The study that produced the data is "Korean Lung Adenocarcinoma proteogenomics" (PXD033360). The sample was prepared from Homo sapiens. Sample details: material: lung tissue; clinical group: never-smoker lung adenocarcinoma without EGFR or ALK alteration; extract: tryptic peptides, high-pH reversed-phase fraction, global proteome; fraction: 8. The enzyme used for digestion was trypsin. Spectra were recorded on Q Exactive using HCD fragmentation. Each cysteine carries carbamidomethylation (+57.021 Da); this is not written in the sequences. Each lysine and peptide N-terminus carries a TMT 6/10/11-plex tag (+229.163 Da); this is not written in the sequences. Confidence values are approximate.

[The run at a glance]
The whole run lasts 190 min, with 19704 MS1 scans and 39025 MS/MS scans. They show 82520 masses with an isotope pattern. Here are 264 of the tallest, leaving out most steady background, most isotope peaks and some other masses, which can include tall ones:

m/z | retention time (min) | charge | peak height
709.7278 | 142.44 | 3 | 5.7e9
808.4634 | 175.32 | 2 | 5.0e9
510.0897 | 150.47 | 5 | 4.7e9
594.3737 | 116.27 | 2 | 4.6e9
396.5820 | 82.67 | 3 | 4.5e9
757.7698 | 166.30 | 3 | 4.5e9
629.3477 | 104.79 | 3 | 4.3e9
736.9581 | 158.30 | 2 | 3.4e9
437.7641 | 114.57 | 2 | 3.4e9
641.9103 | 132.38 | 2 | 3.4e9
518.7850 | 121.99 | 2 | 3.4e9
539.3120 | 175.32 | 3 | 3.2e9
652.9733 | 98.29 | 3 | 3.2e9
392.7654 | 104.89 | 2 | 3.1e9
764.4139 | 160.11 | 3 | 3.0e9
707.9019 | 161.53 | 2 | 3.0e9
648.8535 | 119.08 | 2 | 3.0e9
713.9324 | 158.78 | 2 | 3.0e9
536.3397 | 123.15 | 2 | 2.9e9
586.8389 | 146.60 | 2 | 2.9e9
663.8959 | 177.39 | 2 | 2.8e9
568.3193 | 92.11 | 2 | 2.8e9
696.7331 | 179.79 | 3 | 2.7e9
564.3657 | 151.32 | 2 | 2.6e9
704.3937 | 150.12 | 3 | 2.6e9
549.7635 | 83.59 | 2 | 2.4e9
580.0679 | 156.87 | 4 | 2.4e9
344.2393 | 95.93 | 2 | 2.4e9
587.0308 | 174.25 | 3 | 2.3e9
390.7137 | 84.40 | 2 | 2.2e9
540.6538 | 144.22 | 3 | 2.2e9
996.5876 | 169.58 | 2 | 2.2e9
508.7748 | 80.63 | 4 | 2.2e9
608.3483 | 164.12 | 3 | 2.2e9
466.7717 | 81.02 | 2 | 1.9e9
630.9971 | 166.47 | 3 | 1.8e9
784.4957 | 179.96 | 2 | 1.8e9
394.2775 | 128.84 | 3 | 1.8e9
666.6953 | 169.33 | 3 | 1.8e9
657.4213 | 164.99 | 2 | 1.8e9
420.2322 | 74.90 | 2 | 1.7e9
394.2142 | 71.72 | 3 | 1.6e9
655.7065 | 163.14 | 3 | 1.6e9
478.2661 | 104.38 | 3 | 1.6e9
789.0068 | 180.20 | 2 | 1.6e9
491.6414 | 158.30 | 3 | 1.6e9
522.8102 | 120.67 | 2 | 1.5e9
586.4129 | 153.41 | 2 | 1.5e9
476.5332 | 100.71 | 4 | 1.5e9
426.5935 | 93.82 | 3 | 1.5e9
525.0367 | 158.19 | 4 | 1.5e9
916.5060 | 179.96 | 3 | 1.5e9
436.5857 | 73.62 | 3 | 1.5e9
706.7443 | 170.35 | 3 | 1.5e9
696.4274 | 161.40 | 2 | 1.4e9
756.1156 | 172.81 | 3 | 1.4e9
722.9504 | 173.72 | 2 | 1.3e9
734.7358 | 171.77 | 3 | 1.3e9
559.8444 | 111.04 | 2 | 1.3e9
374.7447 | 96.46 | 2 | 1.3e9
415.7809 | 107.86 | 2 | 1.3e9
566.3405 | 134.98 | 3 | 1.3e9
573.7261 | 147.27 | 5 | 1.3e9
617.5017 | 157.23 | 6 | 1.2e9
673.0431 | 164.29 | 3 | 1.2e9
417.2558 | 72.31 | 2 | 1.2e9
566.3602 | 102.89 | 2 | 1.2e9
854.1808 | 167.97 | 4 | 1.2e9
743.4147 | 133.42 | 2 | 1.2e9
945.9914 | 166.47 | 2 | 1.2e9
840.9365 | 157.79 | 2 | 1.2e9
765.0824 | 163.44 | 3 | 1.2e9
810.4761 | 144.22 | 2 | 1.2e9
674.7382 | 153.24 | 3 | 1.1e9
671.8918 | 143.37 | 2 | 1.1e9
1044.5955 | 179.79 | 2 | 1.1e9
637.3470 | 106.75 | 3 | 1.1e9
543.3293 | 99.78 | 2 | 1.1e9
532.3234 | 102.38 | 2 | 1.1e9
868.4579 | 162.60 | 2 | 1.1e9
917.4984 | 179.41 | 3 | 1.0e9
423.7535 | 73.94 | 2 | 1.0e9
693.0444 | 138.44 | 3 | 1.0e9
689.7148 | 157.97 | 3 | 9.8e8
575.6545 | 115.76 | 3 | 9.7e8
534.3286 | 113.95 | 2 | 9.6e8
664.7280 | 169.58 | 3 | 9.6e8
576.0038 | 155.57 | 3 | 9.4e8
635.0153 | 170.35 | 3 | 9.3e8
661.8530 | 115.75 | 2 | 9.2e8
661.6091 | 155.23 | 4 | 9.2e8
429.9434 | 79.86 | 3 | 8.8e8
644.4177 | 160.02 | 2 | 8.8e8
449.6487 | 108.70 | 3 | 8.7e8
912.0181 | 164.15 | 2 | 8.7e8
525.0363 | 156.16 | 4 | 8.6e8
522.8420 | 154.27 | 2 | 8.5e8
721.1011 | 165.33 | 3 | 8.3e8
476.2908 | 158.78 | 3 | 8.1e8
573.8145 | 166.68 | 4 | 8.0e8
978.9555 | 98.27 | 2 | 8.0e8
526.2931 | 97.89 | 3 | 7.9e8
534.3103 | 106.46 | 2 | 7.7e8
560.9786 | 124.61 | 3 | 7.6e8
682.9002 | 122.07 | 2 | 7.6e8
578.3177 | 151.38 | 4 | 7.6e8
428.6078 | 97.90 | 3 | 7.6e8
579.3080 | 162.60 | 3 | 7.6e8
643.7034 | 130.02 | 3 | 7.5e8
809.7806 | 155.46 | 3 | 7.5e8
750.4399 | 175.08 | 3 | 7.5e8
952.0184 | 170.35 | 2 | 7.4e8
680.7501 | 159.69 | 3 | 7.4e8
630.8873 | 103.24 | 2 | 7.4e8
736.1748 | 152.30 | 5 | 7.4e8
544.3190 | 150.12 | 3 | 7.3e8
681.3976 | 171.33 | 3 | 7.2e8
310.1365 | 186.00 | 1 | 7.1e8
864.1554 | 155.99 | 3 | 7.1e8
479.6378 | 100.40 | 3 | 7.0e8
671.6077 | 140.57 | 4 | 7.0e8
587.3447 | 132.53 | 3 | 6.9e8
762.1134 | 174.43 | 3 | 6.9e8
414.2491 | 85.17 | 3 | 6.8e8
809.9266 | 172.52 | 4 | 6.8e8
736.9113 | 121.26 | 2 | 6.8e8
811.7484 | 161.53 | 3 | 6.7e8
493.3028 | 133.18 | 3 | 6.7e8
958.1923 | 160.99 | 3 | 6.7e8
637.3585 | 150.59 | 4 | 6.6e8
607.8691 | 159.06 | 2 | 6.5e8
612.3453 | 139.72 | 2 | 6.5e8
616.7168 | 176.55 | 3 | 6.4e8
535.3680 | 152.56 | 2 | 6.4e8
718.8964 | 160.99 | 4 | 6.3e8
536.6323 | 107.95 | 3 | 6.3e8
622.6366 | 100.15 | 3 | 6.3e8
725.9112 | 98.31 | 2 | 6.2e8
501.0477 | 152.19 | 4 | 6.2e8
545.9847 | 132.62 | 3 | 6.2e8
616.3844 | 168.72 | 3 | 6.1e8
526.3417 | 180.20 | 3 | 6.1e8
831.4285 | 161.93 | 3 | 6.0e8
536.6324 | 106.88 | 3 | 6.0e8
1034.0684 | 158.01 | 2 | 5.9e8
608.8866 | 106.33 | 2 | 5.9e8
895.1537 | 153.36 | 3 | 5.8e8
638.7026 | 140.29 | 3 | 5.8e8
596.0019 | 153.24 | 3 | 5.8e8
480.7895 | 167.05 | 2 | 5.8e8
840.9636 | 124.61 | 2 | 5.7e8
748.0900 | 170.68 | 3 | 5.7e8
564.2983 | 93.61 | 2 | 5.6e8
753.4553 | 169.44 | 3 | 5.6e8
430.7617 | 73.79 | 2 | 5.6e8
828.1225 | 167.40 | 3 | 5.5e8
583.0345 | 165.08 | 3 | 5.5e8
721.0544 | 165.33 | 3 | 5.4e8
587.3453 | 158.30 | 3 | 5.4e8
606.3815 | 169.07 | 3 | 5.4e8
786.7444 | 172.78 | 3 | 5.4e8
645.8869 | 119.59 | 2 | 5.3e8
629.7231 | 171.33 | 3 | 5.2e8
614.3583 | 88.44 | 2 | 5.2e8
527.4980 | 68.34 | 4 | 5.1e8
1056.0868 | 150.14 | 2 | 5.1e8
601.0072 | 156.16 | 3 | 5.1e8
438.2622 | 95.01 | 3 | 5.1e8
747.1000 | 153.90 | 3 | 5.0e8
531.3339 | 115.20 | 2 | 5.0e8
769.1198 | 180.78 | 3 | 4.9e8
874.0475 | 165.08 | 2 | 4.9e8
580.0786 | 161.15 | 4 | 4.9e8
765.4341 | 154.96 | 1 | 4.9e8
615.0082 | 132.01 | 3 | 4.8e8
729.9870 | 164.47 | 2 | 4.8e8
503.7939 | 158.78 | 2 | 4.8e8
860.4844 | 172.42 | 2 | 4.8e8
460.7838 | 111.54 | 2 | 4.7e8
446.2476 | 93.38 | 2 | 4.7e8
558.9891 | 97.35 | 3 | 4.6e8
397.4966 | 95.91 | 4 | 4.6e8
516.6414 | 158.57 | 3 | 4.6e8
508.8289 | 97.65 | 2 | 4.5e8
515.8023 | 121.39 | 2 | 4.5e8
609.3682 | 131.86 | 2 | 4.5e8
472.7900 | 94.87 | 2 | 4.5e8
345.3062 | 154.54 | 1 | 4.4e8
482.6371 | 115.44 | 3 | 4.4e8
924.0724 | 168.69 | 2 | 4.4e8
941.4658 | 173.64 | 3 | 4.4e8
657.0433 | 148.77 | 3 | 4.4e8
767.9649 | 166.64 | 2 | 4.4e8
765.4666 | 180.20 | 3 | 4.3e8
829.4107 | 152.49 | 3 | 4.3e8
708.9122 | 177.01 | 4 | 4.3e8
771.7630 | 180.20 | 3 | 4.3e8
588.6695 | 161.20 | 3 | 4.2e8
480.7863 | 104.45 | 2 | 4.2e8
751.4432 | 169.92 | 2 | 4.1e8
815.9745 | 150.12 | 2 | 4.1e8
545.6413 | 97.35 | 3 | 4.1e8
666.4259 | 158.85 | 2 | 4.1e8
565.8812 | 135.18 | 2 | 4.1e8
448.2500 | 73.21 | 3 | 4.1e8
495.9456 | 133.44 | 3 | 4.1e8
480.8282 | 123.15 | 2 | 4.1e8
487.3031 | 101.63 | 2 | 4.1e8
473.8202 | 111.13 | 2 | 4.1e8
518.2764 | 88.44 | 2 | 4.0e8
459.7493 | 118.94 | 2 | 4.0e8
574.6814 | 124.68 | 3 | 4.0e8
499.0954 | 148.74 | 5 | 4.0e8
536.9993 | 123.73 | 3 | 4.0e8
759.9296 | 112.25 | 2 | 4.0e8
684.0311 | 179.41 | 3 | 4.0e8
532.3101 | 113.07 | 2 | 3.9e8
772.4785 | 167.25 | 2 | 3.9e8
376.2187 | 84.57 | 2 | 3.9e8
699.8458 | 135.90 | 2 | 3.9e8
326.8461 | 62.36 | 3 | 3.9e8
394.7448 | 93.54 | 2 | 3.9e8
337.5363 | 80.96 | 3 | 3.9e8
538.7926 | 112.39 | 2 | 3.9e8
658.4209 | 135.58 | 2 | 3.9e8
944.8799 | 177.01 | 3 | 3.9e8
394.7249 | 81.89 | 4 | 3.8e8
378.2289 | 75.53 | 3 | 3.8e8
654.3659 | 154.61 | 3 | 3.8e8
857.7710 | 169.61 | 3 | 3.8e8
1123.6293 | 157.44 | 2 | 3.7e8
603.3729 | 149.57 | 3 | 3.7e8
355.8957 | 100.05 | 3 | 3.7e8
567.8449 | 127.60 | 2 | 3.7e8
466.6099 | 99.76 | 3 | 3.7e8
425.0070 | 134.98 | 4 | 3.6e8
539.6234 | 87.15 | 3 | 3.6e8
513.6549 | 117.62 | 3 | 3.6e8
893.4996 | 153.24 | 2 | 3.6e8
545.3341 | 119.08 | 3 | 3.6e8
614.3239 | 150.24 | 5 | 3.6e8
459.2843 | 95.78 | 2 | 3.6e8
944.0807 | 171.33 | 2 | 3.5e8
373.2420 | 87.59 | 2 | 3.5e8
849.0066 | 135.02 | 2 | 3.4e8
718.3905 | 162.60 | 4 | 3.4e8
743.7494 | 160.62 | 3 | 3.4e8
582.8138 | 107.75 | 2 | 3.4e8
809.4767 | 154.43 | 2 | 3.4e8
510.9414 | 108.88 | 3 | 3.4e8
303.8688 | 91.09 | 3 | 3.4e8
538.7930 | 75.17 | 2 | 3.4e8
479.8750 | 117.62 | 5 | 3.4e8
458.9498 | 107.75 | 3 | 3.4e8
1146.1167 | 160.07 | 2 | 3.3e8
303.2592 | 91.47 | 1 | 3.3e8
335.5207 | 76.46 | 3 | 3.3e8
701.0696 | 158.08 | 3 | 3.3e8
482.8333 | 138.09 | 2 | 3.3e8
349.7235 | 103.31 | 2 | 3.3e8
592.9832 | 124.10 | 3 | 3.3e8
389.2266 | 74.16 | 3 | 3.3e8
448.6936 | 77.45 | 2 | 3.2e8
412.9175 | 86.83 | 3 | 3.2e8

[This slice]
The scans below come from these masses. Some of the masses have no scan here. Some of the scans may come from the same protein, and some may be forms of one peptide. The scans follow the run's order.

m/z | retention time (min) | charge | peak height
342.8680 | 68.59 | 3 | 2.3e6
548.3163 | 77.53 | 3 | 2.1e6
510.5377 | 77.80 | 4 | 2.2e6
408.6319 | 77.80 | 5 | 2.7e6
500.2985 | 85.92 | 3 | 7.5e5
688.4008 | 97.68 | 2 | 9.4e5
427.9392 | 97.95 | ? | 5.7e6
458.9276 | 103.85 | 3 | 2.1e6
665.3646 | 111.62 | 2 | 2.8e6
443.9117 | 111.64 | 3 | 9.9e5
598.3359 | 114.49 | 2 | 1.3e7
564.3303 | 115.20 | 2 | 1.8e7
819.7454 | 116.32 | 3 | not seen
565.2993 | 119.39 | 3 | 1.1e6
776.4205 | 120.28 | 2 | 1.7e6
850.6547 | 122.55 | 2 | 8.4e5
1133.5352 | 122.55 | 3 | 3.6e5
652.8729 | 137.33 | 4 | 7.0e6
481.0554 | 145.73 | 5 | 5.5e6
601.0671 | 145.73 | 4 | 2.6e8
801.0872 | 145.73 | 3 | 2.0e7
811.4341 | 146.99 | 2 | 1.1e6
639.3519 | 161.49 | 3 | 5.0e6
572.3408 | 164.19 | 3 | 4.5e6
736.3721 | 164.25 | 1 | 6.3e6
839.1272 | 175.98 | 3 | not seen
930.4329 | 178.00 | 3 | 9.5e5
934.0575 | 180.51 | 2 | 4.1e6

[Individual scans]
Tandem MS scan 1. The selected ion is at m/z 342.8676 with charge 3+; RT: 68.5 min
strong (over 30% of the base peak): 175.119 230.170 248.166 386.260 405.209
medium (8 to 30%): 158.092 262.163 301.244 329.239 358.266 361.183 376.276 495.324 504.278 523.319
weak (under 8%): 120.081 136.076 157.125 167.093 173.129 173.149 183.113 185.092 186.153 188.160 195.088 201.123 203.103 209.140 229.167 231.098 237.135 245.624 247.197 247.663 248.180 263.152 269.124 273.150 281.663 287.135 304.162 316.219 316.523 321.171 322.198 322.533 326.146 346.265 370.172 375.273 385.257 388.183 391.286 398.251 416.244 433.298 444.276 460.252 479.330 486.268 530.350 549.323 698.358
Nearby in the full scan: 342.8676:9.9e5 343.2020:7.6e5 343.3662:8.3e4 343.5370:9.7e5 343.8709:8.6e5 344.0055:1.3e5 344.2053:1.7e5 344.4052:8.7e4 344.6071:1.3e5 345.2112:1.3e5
Peak annotations:
175.119	y1 +R
304.162	y2 +E
405.209	y3 +T
504.278	y4 +V
321.171	y5^2+ +H
698.358	y6 +G
329.239	b1 +V
386.260	b2 +G
523.319	b3 +H
262.163	b3^2+
158.092	y1-NH3
287.135	y2-NH3
388.183	y3-NH3
486.268	y4-H2O
301.244	a1
358.266	a2
495.324	a3
167.093	int GH-CO
173.129	int VT-CO
183.113	int VT-H2O
195.088	int GH
201.123	int VT
203.103	int TE-CO
209.140	int HV-CO
231.098	int TE
237.135	int HV
230.170	cleaved tag
Sequence: VGHVTER, very strong
Source protein: RNA-binding protein 39 (RBM39, Q14498) (or a close relative)

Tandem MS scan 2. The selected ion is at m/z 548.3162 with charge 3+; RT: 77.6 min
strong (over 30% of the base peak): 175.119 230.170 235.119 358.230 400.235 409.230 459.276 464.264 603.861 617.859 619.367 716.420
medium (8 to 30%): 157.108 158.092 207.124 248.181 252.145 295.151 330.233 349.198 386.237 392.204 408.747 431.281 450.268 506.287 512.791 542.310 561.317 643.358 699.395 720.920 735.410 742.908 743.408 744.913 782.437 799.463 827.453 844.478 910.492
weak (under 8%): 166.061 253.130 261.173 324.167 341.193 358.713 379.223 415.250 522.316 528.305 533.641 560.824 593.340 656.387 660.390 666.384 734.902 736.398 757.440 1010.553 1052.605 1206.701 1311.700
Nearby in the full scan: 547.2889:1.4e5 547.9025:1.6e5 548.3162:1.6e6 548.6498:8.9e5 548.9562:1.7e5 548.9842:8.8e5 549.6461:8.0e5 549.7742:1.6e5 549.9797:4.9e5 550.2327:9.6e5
Peak annotations:
175.119	y1 +R
409.230	y3 +PH
522.316	y4 +L
619.367	y5 +P
716.420	y6 +P
358.713	y6^2+
844.478	y7 +Q
358.230	b1 +Q
459.276	b2 +T
643.358	b4 +PS
799.463	b5 +R
400.235	b5^2+
464.264	b6^2+ +Q
512.791	b7^2+ +P
561.317	b8^2+ +P
617.859	b9^2+ +L
666.384	b10^2+ +P
157.108	y1-H2O
158.092	y1-NH3
295.151	y2-NH3
392.204	y3-NH3
699.395	y6-NH3
827.453	y7-NH3
782.437	b5-NH3
910.492	b6-NH3
330.233	a1
431.281	a2
542.310	precursor-H2O^3+
207.124	int PH-CO
235.119	int PH
341.193	int PSR
230.170	cleaved tag
Sequence: QTPSRQPPLPHR, very strong
Source protein: KH domain-containing, RNA-binding, signal transduction-associated protein 1 (KHDRBS1, Q07666)

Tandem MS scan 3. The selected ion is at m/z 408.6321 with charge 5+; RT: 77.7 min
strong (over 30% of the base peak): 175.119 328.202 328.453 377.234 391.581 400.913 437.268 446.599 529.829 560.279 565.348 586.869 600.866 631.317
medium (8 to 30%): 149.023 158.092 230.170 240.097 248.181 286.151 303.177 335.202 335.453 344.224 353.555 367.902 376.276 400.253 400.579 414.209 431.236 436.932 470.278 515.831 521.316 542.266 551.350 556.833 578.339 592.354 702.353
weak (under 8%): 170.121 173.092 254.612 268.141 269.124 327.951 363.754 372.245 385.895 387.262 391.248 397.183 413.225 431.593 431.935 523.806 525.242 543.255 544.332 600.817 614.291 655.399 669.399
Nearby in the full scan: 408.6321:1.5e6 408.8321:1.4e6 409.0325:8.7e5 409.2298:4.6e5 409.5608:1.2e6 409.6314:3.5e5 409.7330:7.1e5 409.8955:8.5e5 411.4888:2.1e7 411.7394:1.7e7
Peak annotations:
175.119	y1 +R
303.177	y2 +Q
431.236	y3 +Q
560.279	y4 +E
631.317	y5 +A
702.353	y6 +A
529.829	b4^2+
353.555	b4^3+
565.348	b5^2+ +A
377.234	b5^3+
600.866	b6^2+ +A
400.913	b6^3+
669.399	b7^2+ +H
446.599	b7^3+
470.278	b8^3+ +A
158.092	y1-NH3
286.151	y2-NH3
413.225	y3-H2O
414.209	y3-NH3
542.266	y4-H2O
543.255	y4-NH3
614.291	y5-NH3
363.754	b2-NH3^2+
521.316	b4-NH3^2+
556.833	b5-NH3^2+
592.354	b6-NH3^2+
230.170	cleaved tag
Sequence: RKWEAAHAAEQQR, very strong
Source protein: Isoform 2 of HLA class I histocompatibility antigen, A alpha chain (HLA-A, P04439-2)

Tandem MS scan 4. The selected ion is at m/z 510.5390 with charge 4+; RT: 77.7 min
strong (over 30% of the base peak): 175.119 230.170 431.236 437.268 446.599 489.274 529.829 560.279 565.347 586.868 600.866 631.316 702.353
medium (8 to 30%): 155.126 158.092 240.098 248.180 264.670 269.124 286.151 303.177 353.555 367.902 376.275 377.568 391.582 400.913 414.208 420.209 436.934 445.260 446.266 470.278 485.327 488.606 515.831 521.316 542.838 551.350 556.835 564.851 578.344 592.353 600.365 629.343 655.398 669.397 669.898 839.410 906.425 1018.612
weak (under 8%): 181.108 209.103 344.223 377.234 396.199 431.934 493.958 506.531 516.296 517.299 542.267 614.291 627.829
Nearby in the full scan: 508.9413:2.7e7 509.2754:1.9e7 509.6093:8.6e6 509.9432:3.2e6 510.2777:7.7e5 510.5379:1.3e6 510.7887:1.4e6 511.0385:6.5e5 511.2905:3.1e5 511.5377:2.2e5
The same neutral mass as scan 3, at another charge and at about the same time. Shared peaks include that scan's b7^3+, b8^3+, y1, y2, y3, y4, y5 and y6.
Peak annotations:
175.119	y1 +R
303.177	y2 +Q
431.236	y3 +Q
560.279	y4 +E
631.316	y5 +A
702.353	y6 +A
839.410	y7 +H
420.209	y7^2+
529.829	b4^2+
353.555	b4^3+
565.347	b5^2+ +A
377.234	b5^3+
600.866	b6^2+ +A
400.913	b6^3+
669.397	b7^2+ +H
446.599	b7^3+
470.278	b8^3+ +A
493.958	b9^3+ +A
158.092	y1-NH3
286.151	y2-NH3
414.208	y3-NH3
542.267	y4-H2O
614.291	y5-NH3
521.316	b4-NH3^2+
556.835	b5-NH3^2+
592.353	b6-NH3^2+
181.108	int AH-CO
209.103	int AH
230.170	cleaved tag
669.898	b7^2+ iso1
Sequence: RKWEAAHAAEQQR, very strong
Source protein: Isoform 2 of HLA class I histocompatibility antigen, A alpha chain (HLA-A, P04439-2)

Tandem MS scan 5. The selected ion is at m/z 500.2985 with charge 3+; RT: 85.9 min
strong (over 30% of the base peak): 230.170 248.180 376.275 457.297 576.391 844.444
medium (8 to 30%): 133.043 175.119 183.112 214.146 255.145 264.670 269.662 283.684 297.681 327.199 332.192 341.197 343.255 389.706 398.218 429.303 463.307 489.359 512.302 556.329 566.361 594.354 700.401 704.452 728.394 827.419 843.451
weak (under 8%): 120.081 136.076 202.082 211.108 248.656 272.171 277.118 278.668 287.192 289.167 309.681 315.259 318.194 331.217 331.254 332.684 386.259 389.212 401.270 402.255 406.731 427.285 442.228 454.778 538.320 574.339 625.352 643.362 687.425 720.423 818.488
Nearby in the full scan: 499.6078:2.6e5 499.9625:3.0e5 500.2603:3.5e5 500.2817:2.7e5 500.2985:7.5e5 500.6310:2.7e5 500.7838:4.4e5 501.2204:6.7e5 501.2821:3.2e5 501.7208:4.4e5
Peak annotations:
376.275	y1 +K
489.359	y2 +I
576.391	y3 +S
704.452	y4 +Q
818.488	y5 +N
343.255	b1 +I
457.297	b2 +N
594.354	b3 +H
297.681	b3^2+
341.197	b4^2+ +S
398.218	b5^2+ +N
687.425	y4-NH3
289.167	b3-NH3^2+
332.192	b4-H2O^2+
332.684	b4-NH3^2+
389.212	b5-H2O^2+
389.706	b5-NH3^2+
315.259	a1
429.303	a2
566.361	a3
202.082	int SN
230.170	cleaved tag
Sequence: INHSNQSIK, very strong
Source protein: Armadillo repeat-containing protein 10 (ARMC10, Q8N2F6)

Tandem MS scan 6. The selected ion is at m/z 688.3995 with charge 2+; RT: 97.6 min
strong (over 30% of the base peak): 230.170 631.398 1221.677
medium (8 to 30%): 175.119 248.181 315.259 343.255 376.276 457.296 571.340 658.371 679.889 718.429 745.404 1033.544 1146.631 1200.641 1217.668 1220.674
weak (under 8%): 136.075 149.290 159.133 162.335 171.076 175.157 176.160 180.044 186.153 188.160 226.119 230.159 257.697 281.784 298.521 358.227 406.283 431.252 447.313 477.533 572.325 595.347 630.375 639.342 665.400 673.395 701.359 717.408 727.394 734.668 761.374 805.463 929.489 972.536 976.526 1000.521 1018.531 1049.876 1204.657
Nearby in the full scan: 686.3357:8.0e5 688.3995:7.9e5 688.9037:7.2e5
Peak annotations:
376.276	y1 +K
447.313	y2 +A
631.398	y4 +PS
718.429	y5 +S
805.463	y6 +S
976.526	y8 +GN
1033.544	y9 +G
343.255	b1 +L
457.296	b3 +GG
571.340	b4 +N
658.371	b5 +S
745.404	b6 +S
929.489	b8 +PS
1000.521	b9 +A
727.394	b6-H2O
315.259	a1
630.375	a5
717.408	a6
972.536	a9
679.889	precursor-NH3^2+
230.170	cleaved tag
Sequence: LGGNSSPSAK, very strong
Source protein: Large ribosomal subunit protein P2 (RPLP2, P05387)

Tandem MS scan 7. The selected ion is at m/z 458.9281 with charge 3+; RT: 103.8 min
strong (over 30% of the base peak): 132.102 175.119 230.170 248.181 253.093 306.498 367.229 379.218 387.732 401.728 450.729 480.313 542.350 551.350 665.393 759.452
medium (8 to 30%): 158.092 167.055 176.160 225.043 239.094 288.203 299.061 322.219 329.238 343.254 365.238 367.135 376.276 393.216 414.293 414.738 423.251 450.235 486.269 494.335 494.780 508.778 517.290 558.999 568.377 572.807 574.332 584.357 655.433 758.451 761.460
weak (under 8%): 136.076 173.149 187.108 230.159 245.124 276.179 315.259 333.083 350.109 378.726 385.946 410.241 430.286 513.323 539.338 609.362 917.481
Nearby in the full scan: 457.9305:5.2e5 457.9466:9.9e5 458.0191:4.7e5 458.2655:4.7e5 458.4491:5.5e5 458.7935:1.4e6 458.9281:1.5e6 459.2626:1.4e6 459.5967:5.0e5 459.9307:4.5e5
Peak annotations:
132.102	y1 +I
367.229	b1 +H
480.313	b2 +L
551.350	b3 +A
276.179	b3^2+
665.393	b4 +N
401.728	b5^2+ +H
917.481	b6 +D
508.778	b7^2+ +V
572.807	b8^2+ +Q
393.216	b5-NH3^2+
450.235	b6-H2O^2+
450.729	b6-NH3^2+
367.135	int NHD
230.170	cleaved tag
Sequence: HLANHDVQVI, very strong
Source protein: Enhancer of mRNA-decapping protein 3 (EDC3, Q96F86)

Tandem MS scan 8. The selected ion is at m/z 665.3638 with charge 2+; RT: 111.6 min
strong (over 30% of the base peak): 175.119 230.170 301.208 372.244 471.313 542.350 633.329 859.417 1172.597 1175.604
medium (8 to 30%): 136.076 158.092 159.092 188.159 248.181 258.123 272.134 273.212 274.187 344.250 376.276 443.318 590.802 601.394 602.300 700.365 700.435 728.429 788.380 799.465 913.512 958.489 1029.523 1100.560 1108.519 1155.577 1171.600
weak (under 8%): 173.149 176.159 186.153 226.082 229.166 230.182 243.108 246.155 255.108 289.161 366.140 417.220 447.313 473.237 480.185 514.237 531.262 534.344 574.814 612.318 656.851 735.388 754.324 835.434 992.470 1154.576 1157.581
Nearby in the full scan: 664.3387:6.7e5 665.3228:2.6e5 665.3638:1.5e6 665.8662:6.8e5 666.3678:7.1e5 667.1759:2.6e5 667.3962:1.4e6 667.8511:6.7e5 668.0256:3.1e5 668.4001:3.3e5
Peak annotations:
175.119	y1 +R
289.161	y2 +N
417.220	y3 +Q
531.262	y4 +N
602.300	y5 +A
788.380	y6 +W
859.417	y7 +A
958.489	y8 +V
1029.523	y9 +A
301.208	b1 +A
372.244	b2 +A
471.313	b3 +V
542.350	b4 +A
728.429	b5 +W
799.465	b6 +A
913.512	b7 +N
158.092	y1-NH3
272.134	y2-NH3
514.237	y4-NH3
273.212	a1
344.250	a2
443.318	a3
700.435	a5
656.851	precursor-NH3^2+
243.108	int NQ
258.123	int AW
159.092	immonium W
230.170	cleaved tag
Sequence: AAVAWANQNR, very strong
Source protein: Enhancer of mRNA-decapping protein 3 (EDC3, Q96F86)

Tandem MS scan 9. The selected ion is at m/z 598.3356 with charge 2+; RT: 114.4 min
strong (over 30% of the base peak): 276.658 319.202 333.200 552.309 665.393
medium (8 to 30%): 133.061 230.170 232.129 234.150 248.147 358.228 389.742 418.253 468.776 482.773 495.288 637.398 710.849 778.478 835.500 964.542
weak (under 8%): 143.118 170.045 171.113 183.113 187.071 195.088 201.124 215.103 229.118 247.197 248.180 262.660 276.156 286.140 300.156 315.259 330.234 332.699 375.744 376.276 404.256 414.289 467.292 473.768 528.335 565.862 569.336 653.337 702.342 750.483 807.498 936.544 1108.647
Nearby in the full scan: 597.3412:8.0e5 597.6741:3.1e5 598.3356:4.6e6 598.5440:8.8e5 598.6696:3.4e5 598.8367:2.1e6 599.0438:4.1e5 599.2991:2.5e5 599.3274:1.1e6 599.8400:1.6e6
Peak annotations:
133.061	y1 +N
232.129	y2 +V
358.228	b1 +Q
495.288	b2 +H
552.309	b3 +G
665.393	b4 +L
333.200	b4^2+
778.478	b5 +L
389.742	b5^2+
835.500	b6 +G
418.253	b6^2+
964.542	b7 +E
482.773	b7^2+
215.103	y2-NH3
473.768	b7-H2O^2+
330.234	a1
467.292	a2
637.398	a4
750.483	a5
807.498	a6
936.544	a7
143.118	int GL-CO
171.113	int GL
187.071	int GE
195.088	int HG
201.124	int EV-CO
229.118	int EV
286.140	int GEV
300.156	int LGE
230.170	cleaved tag
Sequence: QHGLLGEVN, very strong
Source protein: Voltage-gated hydrogen channel 1 (HVCN1, Q96D96)

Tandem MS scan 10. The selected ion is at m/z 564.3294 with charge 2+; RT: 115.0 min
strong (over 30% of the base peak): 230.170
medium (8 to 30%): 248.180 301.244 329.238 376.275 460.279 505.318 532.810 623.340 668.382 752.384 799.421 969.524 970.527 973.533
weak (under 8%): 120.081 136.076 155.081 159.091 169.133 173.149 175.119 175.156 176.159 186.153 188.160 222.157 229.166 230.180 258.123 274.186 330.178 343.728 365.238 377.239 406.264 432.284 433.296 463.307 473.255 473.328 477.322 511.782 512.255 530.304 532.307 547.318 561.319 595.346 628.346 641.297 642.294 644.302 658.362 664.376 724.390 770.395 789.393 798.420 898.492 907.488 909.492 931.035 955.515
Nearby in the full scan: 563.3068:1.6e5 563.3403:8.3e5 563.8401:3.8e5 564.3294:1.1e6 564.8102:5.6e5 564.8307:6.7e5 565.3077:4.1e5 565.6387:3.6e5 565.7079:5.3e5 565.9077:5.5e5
Peak annotations: none
Sequence: no confident match

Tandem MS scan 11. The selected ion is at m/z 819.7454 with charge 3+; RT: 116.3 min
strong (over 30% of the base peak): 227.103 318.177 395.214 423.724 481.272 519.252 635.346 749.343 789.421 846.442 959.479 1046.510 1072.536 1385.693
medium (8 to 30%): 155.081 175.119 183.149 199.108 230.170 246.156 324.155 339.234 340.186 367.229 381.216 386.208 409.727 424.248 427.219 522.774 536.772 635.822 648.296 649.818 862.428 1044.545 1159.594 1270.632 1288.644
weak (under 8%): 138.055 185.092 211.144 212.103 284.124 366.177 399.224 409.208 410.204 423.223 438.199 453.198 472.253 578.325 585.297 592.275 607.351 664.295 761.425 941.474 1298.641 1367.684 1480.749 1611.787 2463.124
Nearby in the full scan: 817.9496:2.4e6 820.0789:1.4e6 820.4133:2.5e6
Peak annotations:
175.119	y1 +R
246.156	y2 +A
519.252	y5 +GSE
648.296	y6 +E
749.343	y7 +T
862.428	y8 +I
959.479	y9 +P
1046.510	y10 +S
1159.594	y11 +L
1288.644	y12 +E
1385.693	y13 +P
1611.787	y15 +PE
367.229	b1 +H
424.248	b2 +G
481.272	b3 +G
578.325	b4 +P
635.346	b5 +G
318.177	b5^2+
789.421	b7 +PG
395.214	b7^2+
846.442	b8 +G
423.724	b8^2+
472.253	b9^2+ +P
1072.536	b10 +E
536.772	b10^2+
585.297	b11^2+ +P
1298.641	b12 +E
649.818	b12^2+
941.474	y9-H2O
1270.632	y12-H2O
635.822	y12-H2O^2+
1367.684	y13-H2O
386.208	b7-H2O^2+
1480.749	b14-H2O
339.234	a1
607.351	a5
761.425	a7
1044.545	a10
155.081	int GP
183.149	int PI-CO
185.092	int SP
199.108	int PE-CO
211.144	int PI
212.103	int GGP
227.103	int PE
284.124	int GPE
324.155	int PEP
340.186	int PEL
366.177	int PGPGG
399.224	int SPIT
427.219	int PELS
438.199	int PGGPE
453.198	int PEPE
230.170	cleaved tag
Sequence: HGGPGPGGPEPELSPITEGSEAR, very strong
Source protein: RelA-associated inhibitor (PPP1R13L, Q8WUF5)

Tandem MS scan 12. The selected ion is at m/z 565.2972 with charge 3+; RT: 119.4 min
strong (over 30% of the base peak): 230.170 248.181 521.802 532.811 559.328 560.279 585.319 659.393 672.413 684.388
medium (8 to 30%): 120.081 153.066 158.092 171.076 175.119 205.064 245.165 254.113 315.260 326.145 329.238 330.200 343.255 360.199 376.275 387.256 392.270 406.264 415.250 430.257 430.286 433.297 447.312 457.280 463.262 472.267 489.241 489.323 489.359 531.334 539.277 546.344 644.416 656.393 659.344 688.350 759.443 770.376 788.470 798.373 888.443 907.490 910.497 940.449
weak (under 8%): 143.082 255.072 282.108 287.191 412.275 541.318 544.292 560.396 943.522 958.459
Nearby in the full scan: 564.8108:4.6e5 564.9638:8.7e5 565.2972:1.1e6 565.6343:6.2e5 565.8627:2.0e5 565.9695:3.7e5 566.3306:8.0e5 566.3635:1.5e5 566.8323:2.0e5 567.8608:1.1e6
Peak annotations:
175.119	y1 +R
360.199	y3 +QG
489.241	y4 +E
560.279	y5 +A
659.344	y6 +V
343.255	b1 +I
430.286	b2 +S
559.328	b3 +E
672.413	b4 +I
759.443	b5 +S
158.092	y1-NH3
770.376	y7-H2O
958.459	y9-CH4SO
412.275	b2-H2O
541.318	b3-H2O
315.260	a1
531.334	a3
644.416	a4
230.170	cleaved tag
Sequence: ISEISM[+15.9949]EVAEQGR, strong
Source protein: Laminin subunit alpha-2 (LAMA2, P24043)

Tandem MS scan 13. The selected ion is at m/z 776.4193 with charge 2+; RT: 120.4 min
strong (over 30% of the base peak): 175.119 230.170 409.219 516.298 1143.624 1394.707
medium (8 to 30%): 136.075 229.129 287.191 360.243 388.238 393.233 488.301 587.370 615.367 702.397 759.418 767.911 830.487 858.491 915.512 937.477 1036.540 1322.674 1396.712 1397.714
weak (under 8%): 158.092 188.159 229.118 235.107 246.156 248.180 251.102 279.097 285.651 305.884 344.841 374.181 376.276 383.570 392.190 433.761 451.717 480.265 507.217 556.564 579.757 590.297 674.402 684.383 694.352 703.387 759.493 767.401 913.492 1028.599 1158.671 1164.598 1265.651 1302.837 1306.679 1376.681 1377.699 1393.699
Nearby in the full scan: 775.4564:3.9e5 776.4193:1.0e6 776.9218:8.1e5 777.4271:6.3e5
Peak annotations:
175.119	y1 +R
246.156	y2 +A
409.219	y3 +Y
694.352	y6 +GID
937.477	y9 +SGV
1036.540	y10 +V
1164.598	y11 +Q
1265.651	y12 +T
287.191	b1 +G
388.238	b2 +T
516.298	b3 +Q
615.367	b4 +V
702.397	b5 +S
759.418	b6 +G
858.491	b7 +V
915.512	b8 +G
1028.599	b9 +I
1143.624	b10 +D
1306.679	b11 +Y
158.092	y1-NH3
229.129	y2-NH3
392.190	y3-NH3
507.217	y4-NH3
684.383	b5-H2O
360.243	a2
488.301	a3
587.370	a4
674.402	a5
767.911	precursor-NH3^2+
229.118	int ID
235.107	int YA
251.102	int DY-CO
279.097	int DY
136.075	immonium Y
230.170	cleaved tag
Sequence: GTQVSGVGIDYAR, very strong
Source protein: Thrombospondin-3 (THBS3, P49746)

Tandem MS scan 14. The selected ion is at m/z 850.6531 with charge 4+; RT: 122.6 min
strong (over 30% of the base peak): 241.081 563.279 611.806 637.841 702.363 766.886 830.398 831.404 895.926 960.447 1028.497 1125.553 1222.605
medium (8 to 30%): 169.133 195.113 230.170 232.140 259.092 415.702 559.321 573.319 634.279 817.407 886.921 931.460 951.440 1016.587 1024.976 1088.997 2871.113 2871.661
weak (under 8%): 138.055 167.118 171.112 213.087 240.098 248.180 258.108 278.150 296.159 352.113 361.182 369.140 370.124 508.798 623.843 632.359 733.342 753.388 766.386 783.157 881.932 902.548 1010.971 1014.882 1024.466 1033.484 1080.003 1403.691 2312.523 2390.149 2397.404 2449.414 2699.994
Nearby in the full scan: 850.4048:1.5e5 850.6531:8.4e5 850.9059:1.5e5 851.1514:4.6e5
Peak annotations:
232.140	y2 +GR
361.182	y3 +E
634.279	y6 +SGE
733.342	y7 +V
830.398	y8 +P
415.702	y8^2+
1028.497	y10 +PT
1125.553	y11 +P
563.279	y11^2+
1222.605	y12 +P
611.806	y12^2+
902.548	b3 +KWE
1016.587	b4 +N
508.798	b4^2+
573.319	b5^2+ +E
637.841	b6^2+ +E
702.363	b7^2+ +E
766.886	b8^2+ +E
831.404	b9^2+ +E
895.926	b10^2+ +E
960.447	b11^2+ +E
1024.976	b12^2+ +E
1088.997	b13^2+ +Q
886.921	b10-H2O^2+
951.440	b11-H2O^2+
167.118	int PP-CO
195.113	int PP
240.098	int EQ-H2O
241.081	int EE-H2O
258.108	int EQ
259.092	int EE
278.150	int PPT-H2O
296.159	int PPT
230.170	cleaved tag
Sequence: KWENEEEEEEEEQPPPTPVSGEEGR isolated at M+1, very strong
Source protein: Voltage-gated hydrogen channel 1 (HVCN1, Q96D96)

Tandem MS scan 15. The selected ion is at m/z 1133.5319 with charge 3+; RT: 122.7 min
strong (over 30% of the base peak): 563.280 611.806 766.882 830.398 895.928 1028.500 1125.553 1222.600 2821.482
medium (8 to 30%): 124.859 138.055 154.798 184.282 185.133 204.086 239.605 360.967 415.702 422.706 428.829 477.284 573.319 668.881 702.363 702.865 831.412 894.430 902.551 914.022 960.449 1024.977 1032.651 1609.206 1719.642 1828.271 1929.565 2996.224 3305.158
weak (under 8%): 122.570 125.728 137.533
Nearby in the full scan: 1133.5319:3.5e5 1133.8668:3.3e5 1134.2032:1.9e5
Peak annotations:
830.398	y8
415.702	y8^2+
1028.500	y10 +PT
1125.553	y11 +P
563.280	y11^2+
1222.600	y12 +P
611.806	y12^2+
902.551	b3 +KWE
573.319	b5^2+ +NE
702.363	b7^2+ +EE
766.882	b8^2+ +E
831.412	b9^2+ +E
895.928	b10^2+ +E
960.449	b11^2+ +E
1024.977	b12^2+ +E
702.865	b7^2+ iso1
Sequence: KWENEEEEEEEEQPPPTPVSGEEGR, very strong
Source protein: Voltage-gated hydrogen channel 1 (HVCN1, Q96D96)

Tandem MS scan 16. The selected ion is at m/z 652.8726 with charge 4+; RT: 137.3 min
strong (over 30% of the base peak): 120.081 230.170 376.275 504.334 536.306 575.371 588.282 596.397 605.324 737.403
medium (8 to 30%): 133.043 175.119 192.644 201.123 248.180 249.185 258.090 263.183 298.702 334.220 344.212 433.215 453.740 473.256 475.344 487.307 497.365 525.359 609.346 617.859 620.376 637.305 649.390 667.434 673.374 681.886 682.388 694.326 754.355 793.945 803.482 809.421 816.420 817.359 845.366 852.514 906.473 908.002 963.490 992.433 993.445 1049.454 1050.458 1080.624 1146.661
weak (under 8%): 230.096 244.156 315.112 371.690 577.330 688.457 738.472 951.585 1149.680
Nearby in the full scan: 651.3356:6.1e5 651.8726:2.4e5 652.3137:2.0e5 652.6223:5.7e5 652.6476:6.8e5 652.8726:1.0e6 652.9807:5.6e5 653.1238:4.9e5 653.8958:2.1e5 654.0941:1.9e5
Peak annotations: none
Sequence: no peptide assigned

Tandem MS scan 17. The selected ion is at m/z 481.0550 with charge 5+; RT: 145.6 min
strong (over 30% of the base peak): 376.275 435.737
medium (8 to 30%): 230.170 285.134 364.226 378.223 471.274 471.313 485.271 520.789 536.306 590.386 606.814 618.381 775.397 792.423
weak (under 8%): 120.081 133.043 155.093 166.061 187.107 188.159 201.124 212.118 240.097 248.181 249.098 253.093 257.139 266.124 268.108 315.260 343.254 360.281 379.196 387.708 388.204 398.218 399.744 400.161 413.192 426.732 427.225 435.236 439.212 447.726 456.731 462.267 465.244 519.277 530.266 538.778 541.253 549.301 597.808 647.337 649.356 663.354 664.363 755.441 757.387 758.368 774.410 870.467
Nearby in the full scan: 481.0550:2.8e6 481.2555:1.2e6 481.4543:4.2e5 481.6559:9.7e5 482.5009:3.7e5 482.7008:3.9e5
Peak annotations:
376.275	y1 +K
536.306	y2 +C
664.363	y3 +Q
792.423	y4 +Q
465.244	y5^2+ +H
538.778	y6^2+ +F
343.254	b1 +L
471.313	b2 +Q
618.381	b3 +F
755.441	b4 +H
378.223	b4^2+
870.467	b5 +D
435.737	b5^2+
485.271	b6^2+ +V
520.789	b7^2+ +A
549.301	b8^2+ +G
606.814	b9^2+ +D
663.354	b10^2+ +I
519.277	y2-NH3
647.337	y3-NH3
774.410	y4-H2O
775.397	y4-NH3
388.204	y4-NH3^2+
456.731	y5-NH3^2+
530.266	y6-NH3^2+
757.387	y11-H2O^2+
426.732	b5-H2O^2+
427.225	b5-NH3^2+
597.808	b9-H2O^2+
315.260	a1
590.386	a3
253.093	int HD
257.139	int FH-CO
266.124	int HQ
285.134	int FH
398.218	int IFH
400.161	int FHD
413.192	int QFH
541.253	int FHQQ
120.081	immonium F
133.043	immonium C(cam)
230.170	cleaved tag
Sequence: LQFHDVAGDIFHQQCK, very strong
Source protein: Glucose-6-phosphate 1-dehydrogenase (G6PD, P11413)

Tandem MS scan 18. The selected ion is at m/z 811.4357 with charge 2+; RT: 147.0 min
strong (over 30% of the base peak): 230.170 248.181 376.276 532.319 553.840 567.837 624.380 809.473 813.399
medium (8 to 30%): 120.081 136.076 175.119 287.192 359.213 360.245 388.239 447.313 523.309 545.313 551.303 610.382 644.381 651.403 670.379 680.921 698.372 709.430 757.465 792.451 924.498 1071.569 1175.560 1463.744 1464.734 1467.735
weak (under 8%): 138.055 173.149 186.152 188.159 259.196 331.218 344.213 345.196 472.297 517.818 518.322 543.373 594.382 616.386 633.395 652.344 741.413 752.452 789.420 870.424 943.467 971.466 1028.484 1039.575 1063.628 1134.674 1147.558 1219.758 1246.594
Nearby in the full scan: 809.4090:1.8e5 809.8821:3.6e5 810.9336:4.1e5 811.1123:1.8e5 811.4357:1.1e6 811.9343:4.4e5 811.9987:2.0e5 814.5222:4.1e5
Peak annotations:
376.276	y1 +K
447.313	y2 +A
594.382	y3 +F
651.403	y4 +G
752.452	y5 +T
809.473	y6 +G
924.498	y7 +D
1071.569	y8 +F
287.192	b1 +G
388.239	b2 +T
551.303	b3 +Y
698.372	b4 +F
813.399	b5 +D
870.424	b6 +G
971.466	b7 +T
1028.484	b8 +G
1175.560	b9 +F
1246.594	b10 +A
633.395	y4-H2O
792.451	y6-NH3
259.196	a1
360.245	a2
523.309	a3
670.379	a4
943.467	a7
1147.558	a9
120.081	immonium F
136.076	immonium Y
230.170	cleaved tag
Sequence: GTYFDGTGFAK, very strong
Source protein: Laminin subunit alpha-2 (LAMA2, P24043)

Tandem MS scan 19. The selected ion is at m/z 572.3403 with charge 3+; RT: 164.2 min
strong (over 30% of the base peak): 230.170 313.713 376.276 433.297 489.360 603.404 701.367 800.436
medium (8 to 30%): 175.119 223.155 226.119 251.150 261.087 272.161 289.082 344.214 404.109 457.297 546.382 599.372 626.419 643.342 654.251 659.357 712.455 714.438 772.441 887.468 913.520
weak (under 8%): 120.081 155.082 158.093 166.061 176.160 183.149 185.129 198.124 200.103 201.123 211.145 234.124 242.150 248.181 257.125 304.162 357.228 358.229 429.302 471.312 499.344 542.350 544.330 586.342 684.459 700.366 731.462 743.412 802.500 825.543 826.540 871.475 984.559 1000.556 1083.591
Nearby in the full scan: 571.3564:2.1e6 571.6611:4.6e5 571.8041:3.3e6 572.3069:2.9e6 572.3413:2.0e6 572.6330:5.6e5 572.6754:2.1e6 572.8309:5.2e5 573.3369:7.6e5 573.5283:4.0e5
Peak annotations:
376.276	y1 +K
433.297	y2 +G
546.382	y3 +I
603.404	y4 +G
731.462	y5 +Q
802.500	y6 +A
344.214	b1 +N
457.297	b2 +I
586.342	b3 +E
701.367	b4 +D
800.436	b5 +V
913.520	b6 +I
984.559	b7 +A
714.438	y5-NH3
429.302	a2
772.441	a5
185.129	int IA
200.103	int AQ
257.125	int AQG
230.170	cleaved tag
Sequence: NIEDVIAQGIGK, very strong
Source protein: Large ribosomal subunit protein P2 (RPLP2, P05387)

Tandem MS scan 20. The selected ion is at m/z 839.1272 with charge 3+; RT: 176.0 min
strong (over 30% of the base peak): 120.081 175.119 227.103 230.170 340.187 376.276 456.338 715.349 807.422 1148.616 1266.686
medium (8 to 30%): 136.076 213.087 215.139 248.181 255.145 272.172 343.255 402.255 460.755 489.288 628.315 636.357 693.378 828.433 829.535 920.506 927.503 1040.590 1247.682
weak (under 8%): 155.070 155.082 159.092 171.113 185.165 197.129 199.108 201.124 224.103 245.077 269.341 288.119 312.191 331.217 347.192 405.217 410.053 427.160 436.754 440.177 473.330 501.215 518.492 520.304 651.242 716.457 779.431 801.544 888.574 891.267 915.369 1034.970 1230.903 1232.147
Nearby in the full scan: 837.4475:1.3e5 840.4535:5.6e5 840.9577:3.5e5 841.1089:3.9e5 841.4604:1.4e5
Peak annotations:
175.119	y1 +R
272.172	y2 +P
628.315	y6
715.349	y7 +S
828.433	y8 +I
927.503	y9 +V
1040.590	y10 +I
1266.686	y12 +PE
331.217	b1 +T
402.255	b2 +A
489.288	b3 +S
636.357	b4 +F
693.378	b5 +G
807.422	b6 +N
920.506	b7 +I
1148.616	b9 +LD
1247.682	b10 +V
255.145	y2-NH3
779.431	a6
197.129	int VP
199.108	int PE-CO
201.124	int IS
227.103	int PE
340.187	int PEI
120.081	immonium F
230.170	cleaved tag
Sequence: TASFGNILDVPEIVISGNGQPR isolated at M+2, very strong
Source protein: Mitogen-activated protein kinase kinase kinase 7 (MAP3K7, O43318)

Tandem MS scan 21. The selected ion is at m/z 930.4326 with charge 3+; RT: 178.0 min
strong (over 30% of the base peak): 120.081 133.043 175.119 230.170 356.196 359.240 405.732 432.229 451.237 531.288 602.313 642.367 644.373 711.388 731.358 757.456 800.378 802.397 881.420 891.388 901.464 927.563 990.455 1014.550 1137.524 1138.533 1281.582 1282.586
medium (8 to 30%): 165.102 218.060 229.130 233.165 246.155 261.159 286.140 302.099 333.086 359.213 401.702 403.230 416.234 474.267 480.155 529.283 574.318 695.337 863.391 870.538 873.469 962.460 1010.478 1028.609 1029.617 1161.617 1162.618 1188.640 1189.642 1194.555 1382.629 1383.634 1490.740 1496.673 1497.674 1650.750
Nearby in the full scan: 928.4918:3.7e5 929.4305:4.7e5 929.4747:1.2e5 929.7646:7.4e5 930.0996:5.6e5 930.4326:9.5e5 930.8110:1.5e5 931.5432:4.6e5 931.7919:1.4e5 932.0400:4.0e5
Peak annotations:
175.119	y1 +R
246.155	y2 +A
359.240	y3 +L
474.267	y4 +D
531.288	y5 +G
644.373	y6 +L
757.456	y7 +L
870.538	y8 +L
927.563	y9 +G
1028.609	y10 +T
1188.640	y11 +C
359.213	b1 +E
416.234	b2 +G
602.313	b3 +W
731.358	b4 +E
891.388	b5 +C
990.455	b6 +V
1137.524	b7 +F
229.130	y2-NH3
574.318	a3
863.391	a5
962.460	a6
218.060	int CG
286.140	int LGD
302.099	int GDE
333.086	int CGD
480.155	int FCGD
120.081	immonium F
133.043	immonium C(cam)
230.170	cleaved tag
1029.617	y10 iso1
1138.533	b7 iso1
1189.642	y11 iso1
Sequence: EGWECVFCGDECTGLLLGDLAR isolated at M+3, very strong
Source protein: Laminin subunit alpha-2 (LAMA2, P24043)

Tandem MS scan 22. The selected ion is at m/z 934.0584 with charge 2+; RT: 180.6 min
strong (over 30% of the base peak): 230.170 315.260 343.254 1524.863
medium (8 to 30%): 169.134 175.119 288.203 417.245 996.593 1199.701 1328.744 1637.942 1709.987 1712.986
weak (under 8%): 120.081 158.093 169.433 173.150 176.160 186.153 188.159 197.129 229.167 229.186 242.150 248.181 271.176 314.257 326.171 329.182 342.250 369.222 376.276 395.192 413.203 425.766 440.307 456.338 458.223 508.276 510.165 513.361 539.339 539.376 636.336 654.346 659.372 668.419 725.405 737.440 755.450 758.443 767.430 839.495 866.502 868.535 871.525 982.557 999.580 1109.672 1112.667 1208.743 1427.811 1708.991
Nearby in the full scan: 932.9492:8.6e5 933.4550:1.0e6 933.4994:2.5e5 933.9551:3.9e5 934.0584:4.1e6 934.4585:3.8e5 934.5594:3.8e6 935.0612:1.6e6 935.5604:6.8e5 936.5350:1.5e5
Peak annotations:
175.119	y1 +R
288.203	y2 +L
417.245	y3 +E
659.372	y5 +LE
758.443	y6 +V
871.525	y7 +I
999.580	y8 +Q
1112.667	y9 +I
1199.701	y10 +S
1328.744	y11 +E
1427.811	y12 +V
1524.863	y13 +P
343.254	b1 +L
440.307	b2 +P
539.376	b3 +V
668.419	b4 +E
755.450	b5 +S
868.535	b6 +I
996.593	b7 +Q
1109.672	b8 +I
1208.743	b9 +V
158.093	y1-NH3
271.176	y2-NH3
982.557	y8-NH3
737.440	b5-H2O
315.260	a1
169.134	int PV-CO
197.129	int PV
242.150	int IQ
326.171	int PVE
329.182	int SIQ
413.203	int PVES
458.223	int ESIQ
654.346	int PVESIQ
230.170	cleaved tag
Sequence: LPVESIQIVLEELR, very strong
Source protein: Vacuolar protein-sorting-associated protein 25 (VPS25, Q9BRG1)

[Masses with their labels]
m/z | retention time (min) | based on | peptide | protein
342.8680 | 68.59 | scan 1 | VGHVTER | RBM39 (or a close relative)
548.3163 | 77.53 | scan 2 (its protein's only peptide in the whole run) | QTPSRQPPLPHR | KHDRBS1 (rests on one peptide)
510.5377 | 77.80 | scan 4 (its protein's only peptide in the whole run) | RKWEAAHAAEQQR | HLA-A (rests on one peptide)
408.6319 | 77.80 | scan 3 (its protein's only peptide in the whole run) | RKWEAAHAAEQQR | HLA-A (rests on one peptide)
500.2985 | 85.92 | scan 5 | INHSNQSIK | ARMC10
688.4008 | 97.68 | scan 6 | LGGNSSPSAK | RPLP2
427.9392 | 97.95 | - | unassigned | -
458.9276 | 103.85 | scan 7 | HLANHDVQVI | EDC3
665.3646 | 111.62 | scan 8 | AAVAWANQNR | EDC3
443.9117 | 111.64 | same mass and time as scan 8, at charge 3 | AAVAWANQNR | EDC3
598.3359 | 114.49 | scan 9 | QHGLLGEVN | HVCN1
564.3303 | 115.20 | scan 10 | unassigned | -
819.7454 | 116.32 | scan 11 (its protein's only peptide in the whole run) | HGGPGPGGPEPELSPITEGSEAR | PPP1R13L (rests on one peptide)
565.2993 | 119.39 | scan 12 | ISEISM[+15.9949]EVAEQGR | LAMA2
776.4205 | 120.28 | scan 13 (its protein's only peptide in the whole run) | GTQVSGVGIDYAR | THBS3 (rests on one peptide)
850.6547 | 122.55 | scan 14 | KWENEEEEEEEEQPPPTPVSGEEGR isolated at M+1 | HVCN1
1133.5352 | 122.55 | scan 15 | KWENEEEEEEEEQPPPTPVSGEEGR | HVCN1
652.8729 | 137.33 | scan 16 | unassigned | -
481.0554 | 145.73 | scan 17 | LQFHDVAGDIFHQQCK | G6PD
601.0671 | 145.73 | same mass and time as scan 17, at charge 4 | LQFHDVAGDIFHQQCK | G6PD
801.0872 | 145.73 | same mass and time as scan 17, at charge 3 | LQFHDVAGDIFHQQCK | G6PD
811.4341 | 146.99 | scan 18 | GTYFDGTGFAK | LAMA2
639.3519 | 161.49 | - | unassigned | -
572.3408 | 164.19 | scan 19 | NIEDVIAQGIGK | RPLP2
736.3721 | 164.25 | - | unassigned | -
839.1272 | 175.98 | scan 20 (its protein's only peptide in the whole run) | TASFGNILDVPEIVISGNGQPR isolated at M+2 | MAP3K7 (rests on one peptide)
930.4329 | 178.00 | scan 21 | EGWECVFCGDECTGLLLGDLAR isolated at M+3 | LAMA2
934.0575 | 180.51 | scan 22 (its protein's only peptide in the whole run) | LPVESIQIVLEELR | VPS25 (rests on one peptide)

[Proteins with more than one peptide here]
- Scans 6 and 19: 2 peptides of Large ribosomal subunit protein P2 (RPLP2, P05387). These scans cover residues 12-21 and 50-61 of its 115 residues.
- Scans 7 and 8: 2 peptides of Enhancer of mRNA-decapping protein 3 (EDC3, Q96F86). These scans cover residues 356-365 and 427-436 of its 508 residues.
- Scans 9, 14 and 15: 2 peptides of Voltage-gated hydrogen channel 1 (HVCN1, Q96D96). These scans cover residues 44-68 and 265-273 of its 273 residues.
- Scans 12, 18 and 21: 3 peptides of Laminin subunit alpha-2 (LAMA2, P24043). These scans cover residues 1354-1366, 1567-1588 and 2941-2951 of its 3122 residues.